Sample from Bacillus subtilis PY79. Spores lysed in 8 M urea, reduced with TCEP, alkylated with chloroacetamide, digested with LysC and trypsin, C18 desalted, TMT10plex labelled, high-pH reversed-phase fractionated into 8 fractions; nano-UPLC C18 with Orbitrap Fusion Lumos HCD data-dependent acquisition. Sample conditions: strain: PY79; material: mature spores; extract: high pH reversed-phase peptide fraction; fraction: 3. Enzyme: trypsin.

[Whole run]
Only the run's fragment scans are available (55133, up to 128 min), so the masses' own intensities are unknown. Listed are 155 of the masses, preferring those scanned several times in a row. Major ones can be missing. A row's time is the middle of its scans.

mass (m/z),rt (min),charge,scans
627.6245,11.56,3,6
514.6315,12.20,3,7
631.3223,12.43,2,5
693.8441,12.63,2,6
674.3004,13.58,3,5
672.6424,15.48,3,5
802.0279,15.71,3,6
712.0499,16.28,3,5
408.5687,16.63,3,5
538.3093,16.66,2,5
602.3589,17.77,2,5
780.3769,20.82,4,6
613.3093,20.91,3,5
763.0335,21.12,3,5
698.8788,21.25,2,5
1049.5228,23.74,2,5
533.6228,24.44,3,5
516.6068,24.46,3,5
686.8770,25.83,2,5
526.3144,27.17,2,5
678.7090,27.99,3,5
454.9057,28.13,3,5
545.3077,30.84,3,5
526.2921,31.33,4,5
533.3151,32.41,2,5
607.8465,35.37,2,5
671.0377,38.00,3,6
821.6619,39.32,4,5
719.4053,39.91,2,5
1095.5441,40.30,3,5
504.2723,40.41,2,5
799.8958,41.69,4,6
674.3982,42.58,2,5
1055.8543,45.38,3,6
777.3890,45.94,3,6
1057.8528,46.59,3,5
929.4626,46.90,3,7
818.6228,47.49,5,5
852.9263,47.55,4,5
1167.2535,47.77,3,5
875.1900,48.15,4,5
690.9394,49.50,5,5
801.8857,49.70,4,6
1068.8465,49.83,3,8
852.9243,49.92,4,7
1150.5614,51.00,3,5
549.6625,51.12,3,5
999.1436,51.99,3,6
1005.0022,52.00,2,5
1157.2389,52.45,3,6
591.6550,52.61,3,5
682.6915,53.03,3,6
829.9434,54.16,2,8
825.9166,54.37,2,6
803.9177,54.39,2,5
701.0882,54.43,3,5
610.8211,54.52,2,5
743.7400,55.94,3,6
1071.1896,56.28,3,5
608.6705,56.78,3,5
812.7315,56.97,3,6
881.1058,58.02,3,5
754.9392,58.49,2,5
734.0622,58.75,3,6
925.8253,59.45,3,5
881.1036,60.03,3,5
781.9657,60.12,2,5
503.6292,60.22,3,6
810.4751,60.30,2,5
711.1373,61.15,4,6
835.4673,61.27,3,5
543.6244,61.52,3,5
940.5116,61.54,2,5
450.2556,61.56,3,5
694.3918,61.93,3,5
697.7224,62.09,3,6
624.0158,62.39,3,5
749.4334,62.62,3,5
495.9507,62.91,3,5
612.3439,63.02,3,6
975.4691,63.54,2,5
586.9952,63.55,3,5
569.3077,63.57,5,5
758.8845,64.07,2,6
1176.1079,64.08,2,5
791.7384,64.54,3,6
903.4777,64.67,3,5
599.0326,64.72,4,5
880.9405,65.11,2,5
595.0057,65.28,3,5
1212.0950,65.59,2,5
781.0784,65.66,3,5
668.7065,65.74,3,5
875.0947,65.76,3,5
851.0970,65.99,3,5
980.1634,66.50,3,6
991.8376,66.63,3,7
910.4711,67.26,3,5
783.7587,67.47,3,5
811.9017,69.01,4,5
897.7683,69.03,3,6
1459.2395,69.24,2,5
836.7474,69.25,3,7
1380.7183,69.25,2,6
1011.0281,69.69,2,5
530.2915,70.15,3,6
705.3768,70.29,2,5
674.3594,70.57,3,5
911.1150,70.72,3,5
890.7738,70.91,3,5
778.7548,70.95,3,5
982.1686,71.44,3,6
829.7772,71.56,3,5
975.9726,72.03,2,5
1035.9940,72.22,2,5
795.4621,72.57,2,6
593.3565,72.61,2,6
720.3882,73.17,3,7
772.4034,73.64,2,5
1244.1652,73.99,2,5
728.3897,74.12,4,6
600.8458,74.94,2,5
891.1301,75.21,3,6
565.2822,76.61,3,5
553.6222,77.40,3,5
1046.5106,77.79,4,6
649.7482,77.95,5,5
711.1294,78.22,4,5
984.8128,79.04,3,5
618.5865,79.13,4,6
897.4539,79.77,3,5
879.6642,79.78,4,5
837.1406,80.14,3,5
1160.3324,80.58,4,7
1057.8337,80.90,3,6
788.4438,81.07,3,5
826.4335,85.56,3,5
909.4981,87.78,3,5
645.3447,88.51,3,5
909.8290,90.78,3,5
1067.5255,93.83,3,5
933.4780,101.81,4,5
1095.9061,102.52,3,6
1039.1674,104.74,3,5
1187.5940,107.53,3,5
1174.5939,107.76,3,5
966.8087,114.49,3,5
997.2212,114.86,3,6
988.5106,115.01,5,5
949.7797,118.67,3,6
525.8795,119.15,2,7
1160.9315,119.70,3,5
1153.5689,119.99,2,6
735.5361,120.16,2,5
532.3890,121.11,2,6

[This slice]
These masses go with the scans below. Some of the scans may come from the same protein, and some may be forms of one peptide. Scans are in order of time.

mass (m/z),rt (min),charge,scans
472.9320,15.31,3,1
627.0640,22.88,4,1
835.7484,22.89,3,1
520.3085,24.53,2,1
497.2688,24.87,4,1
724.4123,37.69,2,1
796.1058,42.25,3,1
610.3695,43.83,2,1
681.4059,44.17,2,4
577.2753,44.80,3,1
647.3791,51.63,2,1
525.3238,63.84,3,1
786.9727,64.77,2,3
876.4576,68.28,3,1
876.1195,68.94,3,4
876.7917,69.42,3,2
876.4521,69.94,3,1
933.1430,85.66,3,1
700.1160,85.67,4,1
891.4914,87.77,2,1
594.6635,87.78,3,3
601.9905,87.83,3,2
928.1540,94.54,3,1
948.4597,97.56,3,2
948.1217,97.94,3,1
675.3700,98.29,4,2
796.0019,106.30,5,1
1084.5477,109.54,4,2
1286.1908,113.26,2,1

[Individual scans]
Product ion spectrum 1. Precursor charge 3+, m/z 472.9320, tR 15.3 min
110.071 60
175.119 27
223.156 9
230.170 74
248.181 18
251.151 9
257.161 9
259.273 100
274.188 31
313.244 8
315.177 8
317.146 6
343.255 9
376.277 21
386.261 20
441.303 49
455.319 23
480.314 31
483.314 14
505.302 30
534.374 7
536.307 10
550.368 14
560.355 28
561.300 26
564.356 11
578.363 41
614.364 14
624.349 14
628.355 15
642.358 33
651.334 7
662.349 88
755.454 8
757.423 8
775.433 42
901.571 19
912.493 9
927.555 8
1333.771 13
Potential peptides:
1) M(ox)K(tmt)HLTSAEVR (0.99)
Peak identities: imm. H 110.071 | y1 175.119 | internal HL-CO 223.156 | whole tag 230.170 | internal HL 251.151 | y2-NH3 257.161 | y2 274.188 | b2-CH4SO 441.303 | b2 505.302 | y5 561.300 | b3-CH4SO 578.363 | a3 614.364 | b3-H2O 624.349 | b3 642.358 | y6 662.349 | y7-H2O 757.423 | y7 775.433 | y8 912.493

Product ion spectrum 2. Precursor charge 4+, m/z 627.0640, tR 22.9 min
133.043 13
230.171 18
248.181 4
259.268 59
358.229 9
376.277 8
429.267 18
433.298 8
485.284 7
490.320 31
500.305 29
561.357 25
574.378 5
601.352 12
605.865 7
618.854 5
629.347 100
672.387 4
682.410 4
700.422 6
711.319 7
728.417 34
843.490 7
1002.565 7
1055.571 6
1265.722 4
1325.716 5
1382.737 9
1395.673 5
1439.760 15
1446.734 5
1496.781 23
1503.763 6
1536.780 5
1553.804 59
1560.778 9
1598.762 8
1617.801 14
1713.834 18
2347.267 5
Potential peptides:
1) (tmt)-QAAEVC(cam)GGGGGGRPDM(ox)AQAGGK(tmt) (0.99)
Peak identities: imm. C(cam) 133.043 | whole tag 230.171 | b1 358.229 | y1 376.277 | b2 429.267 | y2 433.298 | y3 490.320 | b3 500.305 | y4 561.357 | a4 601.352 | b4 629.347 | y5-NH3 672.387 | a5 700.422 | b5 728.417 | y7-CH4SO 843.490 | y9-CH4SO 1055.571 | y12-CH4SO 1325.716 | y13-CH4SO 1382.737 | y14-CH4SO 1439.760 | y13 1446.734 | y15-CH4SO 1496.781 | y14 1503.763 | y16-CH4SO 1553.804 | y15 1560.778 | b15 1598.762 | y16 1617.801 | y17-CH4SO 1713.834

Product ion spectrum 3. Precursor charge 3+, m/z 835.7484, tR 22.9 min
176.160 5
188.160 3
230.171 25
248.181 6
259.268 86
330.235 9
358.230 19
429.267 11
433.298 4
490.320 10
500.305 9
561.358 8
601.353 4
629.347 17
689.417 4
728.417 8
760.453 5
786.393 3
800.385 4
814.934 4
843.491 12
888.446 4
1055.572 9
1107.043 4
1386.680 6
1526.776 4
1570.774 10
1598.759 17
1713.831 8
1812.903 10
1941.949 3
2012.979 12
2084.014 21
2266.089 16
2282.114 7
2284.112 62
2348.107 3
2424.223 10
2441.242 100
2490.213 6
The same neutral mass as scan 2, at another charge and at about the same time. Shared peaks include that scan's b2, b3, b4, b5, b15, y2, y3 and y4.
Potential peptides:
1) (tmt)-QAAEVC(cam)GGGGGGRPDM(ox)AQAGGK(tmt) (0.99)
Peak identities: whole tag 230.171 | a1 330.235 | b1 358.230 | b2 429.267 | y2 433.298 | y3 490.320 | b3 500.305 | y4 561.358 | a4 601.353 | b4 629.347 | y5 689.417 | b5 728.417 | y6 760.453 | y7-CH4SO 843.491 | b6 888.446 | y9-CH4SO 1055.572 | b13 1386.680 | a15 1570.774 | b15 1598.759 | y17-CH4SO 1713.831 | y18-CH4SO 1812.903 | y19-CH4SO 1941.949 | y20-CH4SO 2012.979 | y21-CH4SO 2084.014

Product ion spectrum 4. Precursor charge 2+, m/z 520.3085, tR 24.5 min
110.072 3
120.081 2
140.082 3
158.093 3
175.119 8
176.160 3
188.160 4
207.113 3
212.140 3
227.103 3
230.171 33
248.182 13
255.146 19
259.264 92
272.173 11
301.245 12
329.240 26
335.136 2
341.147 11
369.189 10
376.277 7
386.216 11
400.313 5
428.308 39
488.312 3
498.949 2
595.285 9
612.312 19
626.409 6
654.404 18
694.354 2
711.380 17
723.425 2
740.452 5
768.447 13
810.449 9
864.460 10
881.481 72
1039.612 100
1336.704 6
Potential peptides:
1) (tmt)-VVPENPR (0.99)
Peak identities: y1-NH3 158.093 | y1 175.119 | whole tag 230.171 | y2-NH3 255.146 | y2 272.173 | a1 301.245 | b1 329.240 | internal PEN 341.147 | y3-NH3 369.189 | y3 386.216 | a2 400.313 | b2 428.308 | y5-NH3 595.285 | y5 612.312 | a4 626.409 | b4 654.404 | y6-NH3 694.354 | y6 711.380 | a5 740.452 | b5 768.447 | parent 1039.612

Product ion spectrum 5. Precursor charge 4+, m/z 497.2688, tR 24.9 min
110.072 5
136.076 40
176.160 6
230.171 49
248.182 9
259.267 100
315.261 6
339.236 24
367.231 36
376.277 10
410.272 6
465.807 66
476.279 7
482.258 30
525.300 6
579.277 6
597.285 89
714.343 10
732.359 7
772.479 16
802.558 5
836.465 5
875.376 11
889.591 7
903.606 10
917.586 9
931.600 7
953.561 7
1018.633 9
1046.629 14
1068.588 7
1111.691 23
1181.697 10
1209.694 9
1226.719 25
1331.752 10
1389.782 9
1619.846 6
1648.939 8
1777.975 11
Potential peptides: no peptide assigned

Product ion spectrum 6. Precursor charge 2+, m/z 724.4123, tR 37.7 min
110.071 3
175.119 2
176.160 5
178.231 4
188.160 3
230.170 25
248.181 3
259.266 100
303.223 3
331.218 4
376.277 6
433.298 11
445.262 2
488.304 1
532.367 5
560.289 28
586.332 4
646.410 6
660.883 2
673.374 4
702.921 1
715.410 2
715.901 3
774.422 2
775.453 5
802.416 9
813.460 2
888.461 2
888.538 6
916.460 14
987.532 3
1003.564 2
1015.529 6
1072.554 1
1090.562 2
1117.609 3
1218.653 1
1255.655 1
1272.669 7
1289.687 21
Potential peptides:
1) (tmt)-TNDIENVGK(tmt) (0.99)
Peak identities: whole tag 230.170 | a1 303.223 | b1 331.218 | y1 376.277 | y2 433.298 | b2 445.262 | y3 532.367 | b3 560.289 | y4 646.410 | b4 673.374 | parent-H2O²⁺ 715.410 | parent-NH3²⁺ 715.901 | a5 774.422 | y5 775.453 | b5 802.416 | a6 888.461 | y6 888.538 | b6 916.460 | a7 987.532 | y7 1003.564 | b7 1015.529 | b8 1072.554 | y8 1117.609

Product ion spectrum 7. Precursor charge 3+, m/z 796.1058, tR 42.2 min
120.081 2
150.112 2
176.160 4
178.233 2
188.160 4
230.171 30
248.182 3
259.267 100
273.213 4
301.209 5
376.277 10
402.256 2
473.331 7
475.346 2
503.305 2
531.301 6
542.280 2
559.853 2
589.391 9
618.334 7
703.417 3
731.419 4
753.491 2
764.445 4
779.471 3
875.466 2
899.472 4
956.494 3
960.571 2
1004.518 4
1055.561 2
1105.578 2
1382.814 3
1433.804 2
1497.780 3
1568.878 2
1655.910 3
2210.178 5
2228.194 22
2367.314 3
Potential peptides:
1) (tmt)-ATESISGETYGK(tmt)DNVK(tmt) (0.99)
Peak identities: whole tag 230.171 | a1 273.213 | b1 301.209 | y1 376.277 | b2 402.256 | y2 475.346 | a3 503.305 | b3 531.301 | y6²⁺ 559.853 | y3 589.391 | b4 618.334 | b5 731.419 | b7 875.466 | b13²⁺ 899.472 | b14²⁺ 956.494 | b8 1004.518 | y8 1382.814 | y10 1568.878 | y11 1655.910

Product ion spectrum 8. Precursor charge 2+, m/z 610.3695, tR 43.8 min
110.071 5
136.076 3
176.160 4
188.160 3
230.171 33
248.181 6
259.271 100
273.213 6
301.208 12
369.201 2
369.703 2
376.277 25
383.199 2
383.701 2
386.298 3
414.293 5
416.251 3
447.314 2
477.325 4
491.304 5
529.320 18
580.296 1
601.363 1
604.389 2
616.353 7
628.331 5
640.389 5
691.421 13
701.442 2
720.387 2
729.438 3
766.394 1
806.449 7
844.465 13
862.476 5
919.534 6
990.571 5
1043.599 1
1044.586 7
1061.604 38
Potential peptides:
1) (tmt)-AIDSLDK(tmt) (0.99)
Peak identities: whole tag 230.171 | a1 273.213 | b1 301.208 | y1 376.277 | a2 386.298 | b2 414.293 | y2 491.304 | b3 529.320 | parent-H2O²⁺ 601.363 | y3 604.389 | b4 616.353 | y4 691.421 | a5 701.442 | b5 729.438 | y5 806.449 | b6 844.465 | y6 919.534

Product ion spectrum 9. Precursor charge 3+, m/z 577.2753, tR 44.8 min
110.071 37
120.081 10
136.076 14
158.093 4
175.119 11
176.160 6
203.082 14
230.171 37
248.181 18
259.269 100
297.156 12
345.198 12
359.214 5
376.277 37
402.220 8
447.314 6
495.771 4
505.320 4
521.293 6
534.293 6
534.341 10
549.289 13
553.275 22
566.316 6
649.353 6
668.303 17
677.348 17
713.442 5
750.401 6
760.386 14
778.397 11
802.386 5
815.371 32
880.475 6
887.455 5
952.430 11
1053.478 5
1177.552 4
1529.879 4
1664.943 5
Potential peptides:
1) (tmt)-N(deam)GFQTHFDSYAGR (0.99)
Peak identities: imm. H 110.071 | imm. F 120.081 | imm. Y 136.076 | y1-NH3 158.093 | y1 175.119 | whole tag 230.171 | b1 345.198 | b2 402.220 | a3 521.293 | b3 549.289 | y5 553.275 | a4 649.353 | y6 668.303 | b4 677.348 | a5 750.401 | b5-H2O 760.386 | b5 778.397 | y7 815.371 | y8 952.430 | y9 1053.478 | b8 1177.552

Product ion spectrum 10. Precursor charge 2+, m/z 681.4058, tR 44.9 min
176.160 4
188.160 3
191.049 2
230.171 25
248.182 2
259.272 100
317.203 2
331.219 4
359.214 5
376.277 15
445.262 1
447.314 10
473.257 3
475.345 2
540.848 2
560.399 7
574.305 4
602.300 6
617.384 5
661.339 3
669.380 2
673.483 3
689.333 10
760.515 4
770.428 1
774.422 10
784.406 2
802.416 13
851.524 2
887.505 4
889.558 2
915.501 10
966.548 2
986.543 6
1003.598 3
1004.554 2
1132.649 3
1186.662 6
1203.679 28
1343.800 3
Potential peptides:
1) (tmt)-ENESLLAK(tmt) (0.99)
Peak identities: whole tag 230.171 | a1 331.219 | b1 359.214 | y1 376.277 | a2 445.262 | y2 447.314 | b2 473.257 | y3 560.399 | a3 574.305 | b3 602.300 | a4 661.339 | y4 673.483 | b4 689.333 | y5 760.515 | a5 774.422 | b5-H2O 784.406 | b5 802.416 | a6 887.505 | y6 889.558 | b6 915.501 | b7 986.543 | y7 1003.598

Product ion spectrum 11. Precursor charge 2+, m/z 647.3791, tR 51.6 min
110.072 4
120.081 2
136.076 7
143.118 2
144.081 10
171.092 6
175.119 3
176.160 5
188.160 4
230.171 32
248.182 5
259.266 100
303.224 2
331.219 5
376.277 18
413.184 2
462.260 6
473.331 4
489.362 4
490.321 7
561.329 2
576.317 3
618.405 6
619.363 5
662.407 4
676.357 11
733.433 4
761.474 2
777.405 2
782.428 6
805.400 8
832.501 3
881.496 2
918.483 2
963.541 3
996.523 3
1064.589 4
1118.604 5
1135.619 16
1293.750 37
Potential peptides:
1) (tmt)-TMVDELK(tmt) (0.99)
Peak identities: whole tag 230.171 | a1 303.224 | b1 331.219 | y1 376.277 | b2 462.260 | y2 489.362 | b3 561.329 | y3 618.405 | b4 676.357 | y4 733.433 | a5 777.405 | b5 805.400 | y5 832.501 | b6 918.483 | y6 963.541 | parent 1293.750

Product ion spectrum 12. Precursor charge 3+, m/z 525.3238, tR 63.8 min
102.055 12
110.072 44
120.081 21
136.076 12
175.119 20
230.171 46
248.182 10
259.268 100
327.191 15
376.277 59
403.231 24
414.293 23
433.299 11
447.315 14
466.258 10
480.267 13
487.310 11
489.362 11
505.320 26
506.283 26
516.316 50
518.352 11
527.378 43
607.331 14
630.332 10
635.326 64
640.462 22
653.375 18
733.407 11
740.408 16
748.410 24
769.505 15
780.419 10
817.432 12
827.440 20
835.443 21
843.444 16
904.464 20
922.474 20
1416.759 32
Potential peptides:
1) (tmt)-EVDGVNVLAAK(tmt) picked at isotope +1 (0.65)
Peak identities: imm. E 102.055 | whole tag 230.171 | y1 376.277 | y2 447.315 | y3 518.352 | b4 630.332 | b6 843.444

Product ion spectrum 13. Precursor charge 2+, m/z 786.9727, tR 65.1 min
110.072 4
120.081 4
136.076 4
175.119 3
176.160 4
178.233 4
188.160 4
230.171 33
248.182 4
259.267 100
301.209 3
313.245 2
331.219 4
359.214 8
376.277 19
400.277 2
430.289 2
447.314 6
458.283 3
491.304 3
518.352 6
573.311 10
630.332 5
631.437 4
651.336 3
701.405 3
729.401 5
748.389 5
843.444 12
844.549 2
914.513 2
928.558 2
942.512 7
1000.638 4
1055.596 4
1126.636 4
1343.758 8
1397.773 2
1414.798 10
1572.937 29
Potential peptides:
1) (tmt)-EVDGVNVLAAK(tmt) (0.99)
Peak identities: whole tag 230.171 | a1 331.219 | b1 359.214 | y1 376.277 | a2 430.289 | y2 447.314 | b2 458.283 | y3 518.352 | b3 573.311 | b4 630.332 | y4 631.437 | a5 701.405 | b5 729.401 | b6 843.444 | y6 844.549 | a7 914.513 | b7 942.512 | y8 1000.638 | b8 1055.596 | b9 1126.636 | parent 1572.937

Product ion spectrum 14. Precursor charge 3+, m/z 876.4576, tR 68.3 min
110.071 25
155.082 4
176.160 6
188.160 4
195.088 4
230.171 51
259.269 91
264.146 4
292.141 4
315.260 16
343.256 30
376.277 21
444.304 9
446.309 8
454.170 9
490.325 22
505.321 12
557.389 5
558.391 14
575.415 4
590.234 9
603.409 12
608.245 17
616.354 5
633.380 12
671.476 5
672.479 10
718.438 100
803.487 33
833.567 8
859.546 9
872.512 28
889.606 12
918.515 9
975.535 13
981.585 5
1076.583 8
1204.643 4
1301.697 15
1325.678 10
Potential peptides:
1) (tmt)-IFIDPGHGGSDPGATGN(deam)GLQEK(tmt) picked at isotope +1 (0.90)
Peak identities: imm. H 110.071 | internal PG 155.082 | internal GH 195.088 | whole tag 230.171 | internal PGH 292.141 | a1 315.260 | b1 343.256 | y1 376.277 | b2 490.325 | y2 505.321 | a3 575.415 | b3 603.409 | y3-NH3 616.354 | y3 633.380 | b4 718.438 | y5 803.487 | b6 872.512 | y6 918.515 | y7 975.535 | y8 1076.583 | y10 1204.643 | y11 1301.697 | b11 1325.678

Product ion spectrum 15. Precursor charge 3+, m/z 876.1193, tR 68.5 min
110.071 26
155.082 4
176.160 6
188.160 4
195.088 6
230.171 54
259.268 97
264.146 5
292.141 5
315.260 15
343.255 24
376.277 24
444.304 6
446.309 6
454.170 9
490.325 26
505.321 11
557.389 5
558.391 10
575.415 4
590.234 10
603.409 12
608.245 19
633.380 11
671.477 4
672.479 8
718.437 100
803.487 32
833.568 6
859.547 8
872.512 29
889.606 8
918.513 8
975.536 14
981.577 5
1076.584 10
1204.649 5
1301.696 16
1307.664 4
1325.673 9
Potential peptides:
1) (tmt)-IFIDPGHGGSDPGATGN(deam)GLQEK(tmt) (0.99)
Peak identities: imm. H 110.071 | internal PG 155.082 | internal GH 195.088 | whole tag 230.171 | internal PGH 292.141 | a1 315.260 | b1 343.255 | y1 376.277 | b2 490.325 | y2 505.321 | a3 575.415 | b3 603.409 | y3 633.380 | b4 718.437 | y5 803.487 | b6 872.512 | y6 918.513 | y7 975.536 | y8 1076.584 | y10 1204.649 | y11 1301.696 | b11-H2O 1307.664 | b11 1325.673

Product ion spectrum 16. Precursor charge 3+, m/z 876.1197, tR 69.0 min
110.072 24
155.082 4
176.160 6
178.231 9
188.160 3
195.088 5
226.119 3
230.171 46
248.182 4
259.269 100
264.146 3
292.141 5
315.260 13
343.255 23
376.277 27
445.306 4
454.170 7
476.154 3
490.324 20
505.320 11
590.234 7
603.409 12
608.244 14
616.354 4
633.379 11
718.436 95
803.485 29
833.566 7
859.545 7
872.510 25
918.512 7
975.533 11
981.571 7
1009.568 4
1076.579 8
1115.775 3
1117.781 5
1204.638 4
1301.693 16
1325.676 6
The same precursor as scan 15. Recurring here: that scan's y2, y3, y5, y6, y7, y8, y10 and y11.
Potential peptides:
1) (tmt)-IFIDPGHGGSDPGATGN(deam)GLQEK(tmt) (0.99)
Peak identities: imm. H 110.072 | internal PG 155.082 | internal GH 195.088 | internal PGA 226.119 | whole tag 230.171 | internal PGH 292.141 | a1 315.260 | b1 343.255 | y1 376.277 | b2 490.324 | y2 505.320 | b3 603.409 | y3-NH3 616.354 | y3 633.379 | b4 718.436 | y5 803.485 | b6 872.510 | y6 918.512 | y7 975.533 | a7 981.571 | b7 1009.568 | y8 1076.579 | y10 1204.638 | y11 1301.693 | b11 1325.676

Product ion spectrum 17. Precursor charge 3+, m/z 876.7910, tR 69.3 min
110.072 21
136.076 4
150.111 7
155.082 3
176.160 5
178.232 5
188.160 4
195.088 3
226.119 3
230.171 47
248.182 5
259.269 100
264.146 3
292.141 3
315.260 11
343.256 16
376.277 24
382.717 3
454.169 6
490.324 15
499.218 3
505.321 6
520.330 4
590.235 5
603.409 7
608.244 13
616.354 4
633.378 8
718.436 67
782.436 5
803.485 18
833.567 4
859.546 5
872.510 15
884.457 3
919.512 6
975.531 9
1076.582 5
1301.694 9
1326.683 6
Potential peptides:
1) (tmt)-IFIDPGHGGSDPGATGN(deam)GLQEK(tmt) picked at isotope +2 (0.90)
Peak identities: imm. H 110.072 | internal PG 155.082 | internal GH 195.088 | internal PGA 226.119 | whole tag 230.171 | internal PGH 292.141 | a1 315.260 | b1 343.256 | y1 376.277 | b2 490.324 | internal PGATGN(deam) 499.218 | y2 505.321 | b3 603.409 | y3-NH3 616.354 | y3 633.378 | b4 718.436 | y5 803.485 | b6 872.510 | y7 975.531 | y8 1076.582 | y11 1301.694

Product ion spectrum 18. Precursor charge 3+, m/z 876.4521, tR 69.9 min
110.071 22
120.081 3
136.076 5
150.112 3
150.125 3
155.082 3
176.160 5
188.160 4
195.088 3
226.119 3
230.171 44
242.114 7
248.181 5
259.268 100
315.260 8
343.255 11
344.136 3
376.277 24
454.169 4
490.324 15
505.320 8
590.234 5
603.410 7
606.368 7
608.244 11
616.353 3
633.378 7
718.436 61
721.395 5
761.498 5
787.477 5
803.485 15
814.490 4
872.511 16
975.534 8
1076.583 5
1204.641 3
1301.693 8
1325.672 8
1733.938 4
Potential peptides:
1) (tmt)-IFIDPGHGGSDPGATGN(deam)GLQEK(tmt) picked at isotope +1 (0.90)
Peak identities: imm. H 110.071 | imm. F 120.081 | internal PG 155.082 | internal GH 195.088 | internal PGA 226.119 | whole tag 230.171 | a1 315.260 | b1 343.255 | y1 376.277 | b2 490.324 | y2 505.320 | b3 603.410 | y3-NH3 616.353 | y3 633.378 | b4 718.436 | y5 803.485 | b6 872.511 | y7 975.534 | y8 1076.583 | y10 1204.641 | y11 1301.693 | b11 1325.672

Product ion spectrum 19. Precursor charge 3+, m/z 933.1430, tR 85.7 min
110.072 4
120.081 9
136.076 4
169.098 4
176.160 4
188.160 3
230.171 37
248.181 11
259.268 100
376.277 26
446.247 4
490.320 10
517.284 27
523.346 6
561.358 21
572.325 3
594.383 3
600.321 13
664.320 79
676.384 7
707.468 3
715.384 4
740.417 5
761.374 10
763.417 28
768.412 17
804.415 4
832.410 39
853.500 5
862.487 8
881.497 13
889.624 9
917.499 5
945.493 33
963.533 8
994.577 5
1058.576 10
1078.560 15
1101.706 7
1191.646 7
Potential peptides:
1) (tmt)-ESAM(ox)PALLTENGFIDTVSDANK(tmt) (0.90)
Peak identities: imm. F 120.081 | internal PA 169.098 | whole tag 230.171 | y1 376.277 | b2 446.247 | y2 490.320 | b3 517.284 | y3 561.358 | b4-CH4SO 600.321 | b4 664.320 | y4 676.384 | b5 761.374 | y5 763.417 | b6-CH4SO 768.412 | a6 804.415 | b6 832.410 | y6 862.487 | b7-CH4SO 881.497 | a7 917.499 | b7 945.493 | y7 963.533 | b8-CH4SO 994.577 | b8 1058.576 | y8 1078.560 | y9 1191.646

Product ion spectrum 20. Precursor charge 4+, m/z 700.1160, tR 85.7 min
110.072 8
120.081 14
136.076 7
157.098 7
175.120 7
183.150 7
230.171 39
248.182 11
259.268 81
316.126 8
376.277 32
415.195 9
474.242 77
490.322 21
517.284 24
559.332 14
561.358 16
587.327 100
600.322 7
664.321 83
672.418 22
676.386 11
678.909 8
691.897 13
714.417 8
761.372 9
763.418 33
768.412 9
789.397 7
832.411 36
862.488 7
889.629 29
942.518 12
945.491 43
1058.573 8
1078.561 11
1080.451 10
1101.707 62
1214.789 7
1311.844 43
The same neutral mass as scan 19, in a different charge state and at about the same time. The peaks in common include scan 19's b8, y1, y2, y3, y4, y5, y6 and y8.
Potential peptides:
1) (tmt)-ESAM(ox)PALLTENGFIDTVSDANK(tmt) (0.99)
Peak identities: imm. F 120.081 | whole tag 230.171 | y1 376.277 | y2 490.322 | b3 517.284 | y3 561.358 | y9-H2O²⁺ 587.327 | b4-CH4SO 600.322 | b4 664.321 | y4 676.386 | b5 761.372 | y5 763.418 | b6-CH4SO 768.412 | b6 832.411 | y6 862.488 | b7 945.491 | b8 1058.573 | y8 1078.561

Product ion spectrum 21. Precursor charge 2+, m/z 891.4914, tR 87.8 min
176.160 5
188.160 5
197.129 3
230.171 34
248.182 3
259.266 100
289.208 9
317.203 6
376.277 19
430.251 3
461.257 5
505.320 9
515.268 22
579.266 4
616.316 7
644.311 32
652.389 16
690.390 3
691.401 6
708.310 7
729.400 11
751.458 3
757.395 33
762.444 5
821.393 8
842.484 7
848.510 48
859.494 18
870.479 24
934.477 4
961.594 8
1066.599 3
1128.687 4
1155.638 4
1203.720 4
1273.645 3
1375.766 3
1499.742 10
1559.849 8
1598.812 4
Potential peptides:
1) (tmt)-SM(ox)DELLPVFEK(tmt) (0.99)
Peak identities: whole tag 230.171 | a1 289.208 | b1 317.203 | y1 376.277 | y2 505.320 | b3-CH4SO 515.268 | b3 579.266 | b4-CH4SO 644.311 | y3 652.389 | b4 708.310 | y4 751.458 | b5-CH4SO 757.395 | b5 821.393 | y5 848.510 | parent-CH4SO²⁺ 859.494 | b6-CH4SO 870.479 | b6 934.477 | y6 961.594 | b8-CH4SO 1066.599 | y8 1203.720

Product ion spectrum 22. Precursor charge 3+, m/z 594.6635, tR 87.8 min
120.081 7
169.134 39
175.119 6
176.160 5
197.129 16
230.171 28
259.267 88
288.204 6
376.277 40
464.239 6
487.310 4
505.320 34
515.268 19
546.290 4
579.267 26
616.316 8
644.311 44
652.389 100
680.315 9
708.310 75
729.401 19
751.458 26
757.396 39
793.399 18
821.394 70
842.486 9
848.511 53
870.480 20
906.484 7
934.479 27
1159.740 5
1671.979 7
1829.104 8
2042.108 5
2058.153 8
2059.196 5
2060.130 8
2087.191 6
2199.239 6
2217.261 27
Same neutral mass as scan 21, at another charge and at about the same time. The peaks in common include that scan's b4, b5, b6, y1, y2, y3, y4 and y5.
Potential peptides:
1) (tmt)-SM(ox)DELLPVFEK(tmt) (0.99)
Peak identities: imm. F 120.081 | internal PV-CO 169.134 | internal PV 197.129 | whole tag 230.171 | y1 376.277 | b2 464.239 | y2-H2O 487.310 | y2 505.320 | b3-CH4SO 515.268 | b3 579.267 | b4-CH4SO 644.311 | y3 652.389 | a4 680.315 | b4 708.310 | y4 751.458 | b5-CH4SO 757.396 | a5 793.399 | b5 821.394 | y5 848.511 | b6-CH4SO 870.480 | a6 906.484 | b6 934.479

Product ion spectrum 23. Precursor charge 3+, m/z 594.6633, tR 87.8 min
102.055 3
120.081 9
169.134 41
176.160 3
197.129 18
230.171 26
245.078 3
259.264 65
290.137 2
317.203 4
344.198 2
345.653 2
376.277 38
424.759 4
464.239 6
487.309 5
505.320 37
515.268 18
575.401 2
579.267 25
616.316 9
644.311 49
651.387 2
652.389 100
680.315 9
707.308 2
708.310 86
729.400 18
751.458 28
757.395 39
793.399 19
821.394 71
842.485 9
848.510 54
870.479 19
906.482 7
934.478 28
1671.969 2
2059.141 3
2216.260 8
The same neutral mass as scan 21, in a different charge state and at about the same time. Recurring here: scan 21's b4, b5, b6, y1, y2, y3, y4 and y5.
Potential peptides:
1) (tmt)-SM(ox)DELLPVFEK(tmt) (0.99)
Peak identities: imm. E 102.055 | imm. F 120.081 | internal PV-CO 169.134 | internal PV 197.129 | whole tag 230.171 | internal DE 245.078 | b1 317.203 | internal PVF 344.198 | y1 376.277 | y5²⁺ 424.759 | b2 464.239 | y2-H2O 487.309 | y2 505.320 | b3-CH4SO 515.268 | b3 579.267 | b4-CH4SO 644.311 | y3 652.389 | a4 680.315 | b4 708.310 | y4 751.458 | b5-CH4SO 757.395 | a5 793.399 | b5 821.394 | y5 848.510 | b6-CH4SO 870.479 | a6 906.482 | b6 934.478

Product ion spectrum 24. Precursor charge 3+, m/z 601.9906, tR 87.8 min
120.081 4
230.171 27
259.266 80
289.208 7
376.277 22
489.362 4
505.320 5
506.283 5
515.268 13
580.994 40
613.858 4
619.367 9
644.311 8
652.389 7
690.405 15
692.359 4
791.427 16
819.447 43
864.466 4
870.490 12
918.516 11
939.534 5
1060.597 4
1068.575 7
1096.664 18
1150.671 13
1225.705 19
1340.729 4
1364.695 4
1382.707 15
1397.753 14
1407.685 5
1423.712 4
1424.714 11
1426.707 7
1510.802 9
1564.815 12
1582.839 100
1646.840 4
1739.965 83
Potential peptides: no peptide assigned

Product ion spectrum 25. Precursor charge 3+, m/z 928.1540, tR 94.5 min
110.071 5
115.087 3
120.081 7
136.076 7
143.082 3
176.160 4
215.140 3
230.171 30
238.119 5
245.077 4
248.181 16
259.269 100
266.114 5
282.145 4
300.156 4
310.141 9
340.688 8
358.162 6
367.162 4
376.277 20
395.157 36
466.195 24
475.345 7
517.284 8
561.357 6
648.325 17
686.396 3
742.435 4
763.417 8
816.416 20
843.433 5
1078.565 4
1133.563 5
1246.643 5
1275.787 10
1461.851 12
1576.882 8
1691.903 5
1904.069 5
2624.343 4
Potential peptides:
1) (tmt)-ESAMPALLTENGFIDTVSDANK(tmt) picked at isotope +1 (0.80)
2) (tmt)-ESAMPALLTEN(deam)GFIDTVSDANK(tmt) (0.10)
The 1 Da shift has two readings: isotope or deamidation.
Peak identities (first sequence): imm. F 120.081 | whole tag 230.171 | y1 376.277 | b3 517.284 | y3 561.357 | b4 648.325 | y5 763.417 | b6 816.416 | y8 1078.565

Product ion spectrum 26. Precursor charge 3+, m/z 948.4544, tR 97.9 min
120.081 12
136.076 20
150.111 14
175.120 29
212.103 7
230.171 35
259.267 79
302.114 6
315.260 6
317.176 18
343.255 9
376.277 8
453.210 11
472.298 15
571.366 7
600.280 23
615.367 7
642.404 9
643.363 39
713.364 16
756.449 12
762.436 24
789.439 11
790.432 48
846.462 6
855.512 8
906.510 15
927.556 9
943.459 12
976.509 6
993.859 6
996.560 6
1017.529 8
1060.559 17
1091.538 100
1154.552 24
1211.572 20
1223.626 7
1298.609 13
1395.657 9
Potential peptides:
1) (tmt)-LEGNFWDIGEGPSGPNTEIFYDR picked at isotope +1 (0.99)
Peak identities: imm. F 120.081 | imm. Y 136.076 | y1 175.120 | internal PN 212.103 | whole tag 230.171 | internal WD 302.114 | a1 315.260 | b1 343.255 | y3 453.210 | b2 472.298 | y4 600.280 | a4 615.367 | b4 643.363 | y5 713.364 | a5 762.436 | b5 790.432 | y7 943.459 | b6 976.509 | b7 1091.538 | y9 1154.552 | y10 1211.572 | y11 1298.609 | y12 1395.657

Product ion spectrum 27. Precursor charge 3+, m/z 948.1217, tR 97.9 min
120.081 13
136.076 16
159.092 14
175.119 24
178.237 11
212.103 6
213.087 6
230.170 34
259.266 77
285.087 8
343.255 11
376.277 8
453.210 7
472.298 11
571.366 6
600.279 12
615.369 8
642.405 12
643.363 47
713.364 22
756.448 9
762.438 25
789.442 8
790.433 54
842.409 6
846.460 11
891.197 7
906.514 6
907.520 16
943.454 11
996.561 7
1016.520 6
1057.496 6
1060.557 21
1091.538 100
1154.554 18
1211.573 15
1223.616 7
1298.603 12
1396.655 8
Potential peptides:
1) (tmt)-LEGNFWDIGEGPSGPNTEIFYDR (0.99)
Peak identities: imm. F 120.081 | imm. Y 136.076 | imm. W 159.092 | y1 175.119 | internal PN 212.103 | whole tag 230.170 | b1 343.255 | y3 453.210 | b2 472.298 | y4 600.279 | a4 615.369 | b4 643.363 | y5 713.364 | a5 762.438 | b5 790.433 | y6 842.409 | y7 943.454 | y8 1057.496 | b7 1091.538 | y9 1154.554 | y10 1211.573 | y11 1298.603

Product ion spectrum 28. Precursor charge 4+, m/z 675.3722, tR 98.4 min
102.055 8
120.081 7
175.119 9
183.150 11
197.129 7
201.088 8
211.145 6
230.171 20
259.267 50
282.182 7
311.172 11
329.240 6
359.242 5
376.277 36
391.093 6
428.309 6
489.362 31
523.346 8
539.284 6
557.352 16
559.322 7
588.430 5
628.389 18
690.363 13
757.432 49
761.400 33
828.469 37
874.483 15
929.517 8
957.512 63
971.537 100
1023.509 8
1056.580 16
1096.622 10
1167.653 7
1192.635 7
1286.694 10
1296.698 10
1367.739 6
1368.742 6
Potential peptides:
1) (tmt)-IEAVTGQGAYVEMN(deam)SQISVLK(tmt) picked at isotope +2 (0.35)
2) (tmt)-IEAVTGQGAYVEMNSQ(deam)ISVLK(tmt) picked at isotope +2 (0.10)
3) (tmt)-IEAVTGQGAYVEMNSQISVLK(tmt) picked at isotope +3 (0.10)
4) (tmt)-IEAVTGQ(deam)GAYVEMNSQISVLK(tmt) picked at isotope +2 (0.05)
The 1 Da shift has two readings: isotope or deamidation.
Peak identities (first sequence): imm. E 102.055 | whole tag 230.171 | y1 376.277 | y2 489.362 | y18⁴⁺ 539.284 | y3 588.430 | b9 1056.580

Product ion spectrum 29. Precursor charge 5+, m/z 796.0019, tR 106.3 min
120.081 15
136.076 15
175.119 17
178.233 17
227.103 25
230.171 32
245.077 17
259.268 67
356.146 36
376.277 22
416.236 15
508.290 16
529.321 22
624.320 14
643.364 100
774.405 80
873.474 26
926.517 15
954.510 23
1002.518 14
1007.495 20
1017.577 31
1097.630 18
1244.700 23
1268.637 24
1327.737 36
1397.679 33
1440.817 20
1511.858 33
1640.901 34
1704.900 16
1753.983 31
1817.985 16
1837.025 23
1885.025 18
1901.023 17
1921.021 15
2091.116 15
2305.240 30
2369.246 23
Potential peptides: no reliable match

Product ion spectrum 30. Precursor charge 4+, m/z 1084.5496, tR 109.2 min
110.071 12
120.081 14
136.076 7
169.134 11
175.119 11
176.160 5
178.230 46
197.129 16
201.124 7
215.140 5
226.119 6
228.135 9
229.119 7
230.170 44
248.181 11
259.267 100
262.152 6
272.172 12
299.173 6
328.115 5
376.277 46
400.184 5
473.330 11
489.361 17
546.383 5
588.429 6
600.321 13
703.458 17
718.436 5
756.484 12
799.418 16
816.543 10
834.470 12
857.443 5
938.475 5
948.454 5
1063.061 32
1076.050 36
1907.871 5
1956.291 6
Potential peptides: no reliable match

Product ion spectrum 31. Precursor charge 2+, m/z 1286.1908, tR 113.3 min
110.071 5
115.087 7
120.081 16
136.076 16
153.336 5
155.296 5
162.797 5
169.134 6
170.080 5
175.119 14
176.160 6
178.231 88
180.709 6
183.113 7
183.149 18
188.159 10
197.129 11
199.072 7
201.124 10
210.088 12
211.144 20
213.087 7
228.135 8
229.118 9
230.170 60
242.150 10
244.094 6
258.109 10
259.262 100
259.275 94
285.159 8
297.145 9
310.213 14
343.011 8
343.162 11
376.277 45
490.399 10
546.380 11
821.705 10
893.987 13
Potential peptides: unassigned

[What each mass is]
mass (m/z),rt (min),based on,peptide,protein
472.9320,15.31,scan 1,M(ox)K(tmt)HLTSAEVR,alaS
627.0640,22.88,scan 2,(tmt)-QAAEVC(cam)GGGGGGRPDM(ox)AQAGGK(tmt),alaS
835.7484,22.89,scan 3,(tmt)-QAAEVC(cam)GGGGGGRPDM(ox)AQAGGK(tmt),alaS
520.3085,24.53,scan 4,(tmt)-VVPENPR,alaS
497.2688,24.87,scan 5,unlabelled,-
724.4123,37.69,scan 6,(tmt)-TNDIENVGK(tmt),alaS
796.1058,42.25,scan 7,(tmt)-ATESISGETYGK(tmt)DNVK(tmt),alaS
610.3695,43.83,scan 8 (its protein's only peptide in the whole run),(tmt)-AIDSLDK(tmt),sspM (rests on one peptide)
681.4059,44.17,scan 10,(tmt)-ENESLLAK(tmt),alaS
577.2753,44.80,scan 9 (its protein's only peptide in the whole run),(tmt)-N(deam)GFQTHFDSYAGR,ypzF (rests on one peptide)
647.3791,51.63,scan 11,(tmt)-TMVDELK(tmt),alaS
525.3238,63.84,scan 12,(tmt)-EVDGVNVLAAK(tmt) picked at isotope +1 (uncertain),"alaS, if the peptide is right"
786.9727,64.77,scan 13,(tmt)-EVDGVNVLAAK(tmt),alaS
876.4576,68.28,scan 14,(tmt)-IFIDPGHGGSDPGATGN(deam)GLQEK(tmt) picked at isotope +1,cwlC
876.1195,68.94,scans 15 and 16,(tmt)-IFIDPGHGGSDPGATGN(deam)GLQEK(tmt),cwlC
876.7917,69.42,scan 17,(tmt)-IFIDPGHGGSDPGATGN(deam)GLQEK(tmt) picked at isotope +2,cwlC
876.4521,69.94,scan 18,(tmt)-IFIDPGHGGSDPGATGN(deam)GLQEK(tmt) picked at isotope +1,cwlC
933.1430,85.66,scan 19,(tmt)-ESAM(ox)PALLTENGFIDTVSDANK(tmt),cwlC
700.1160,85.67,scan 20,(tmt)-ESAM(ox)PALLTENGFIDTVSDANK(tmt),cwlC
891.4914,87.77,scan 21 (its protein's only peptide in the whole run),(tmt)-SM(ox)DELLPVFEK(tmt),iolH (rests on one peptide)
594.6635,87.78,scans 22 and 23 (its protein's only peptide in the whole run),(tmt)-SM(ox)DELLPVFEK(tmt),iolH (rests on one peptide)
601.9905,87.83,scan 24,unlabelled,-
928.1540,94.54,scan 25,(tmt)-ESAMPALLTENGFIDTVSDANK(tmt) picked at isotope +1 (uncertain),cwlC
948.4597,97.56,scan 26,(tmt)-LEGNFWDIGEGPSGPNTEIFYDR picked at isotope +1,alaS
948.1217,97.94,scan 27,(tmt)-LEGNFWDIGEGPSGPNTEIFYDR,alaS
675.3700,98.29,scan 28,(tmt)-IEAVTGQGAYVEMN(deam)SQISVLK(tmt) picked at isotope +2 (only a guess),"alaS, if the peptide is right"
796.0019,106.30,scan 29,unlabelled,-
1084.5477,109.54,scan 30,unlabelled,-
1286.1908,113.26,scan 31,unlabelled,-

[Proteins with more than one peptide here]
- Scans 1, 2, 3, 4, 6, 7, 10, 11, 13, 26 and 27: 9 peptides of Alanine--tRNA ligase (alaS, O34526). These scans cover residues 1-10, 56-62, 72-80, 154-176, 256-271, 747-754, 769-779, 790-796 and 837-858 of its 878 residues. Scans 12 and 28 may belong here too.
- Scans 14, 15, 16, 17, 18, 19, 20 and 25: 2 peptides of Sporulation-specific N-acetylmuramoyl-L-alanine amidase (cwlC, Q06320). These scans cover residues 4-25 and 132-153 of its 255 residues.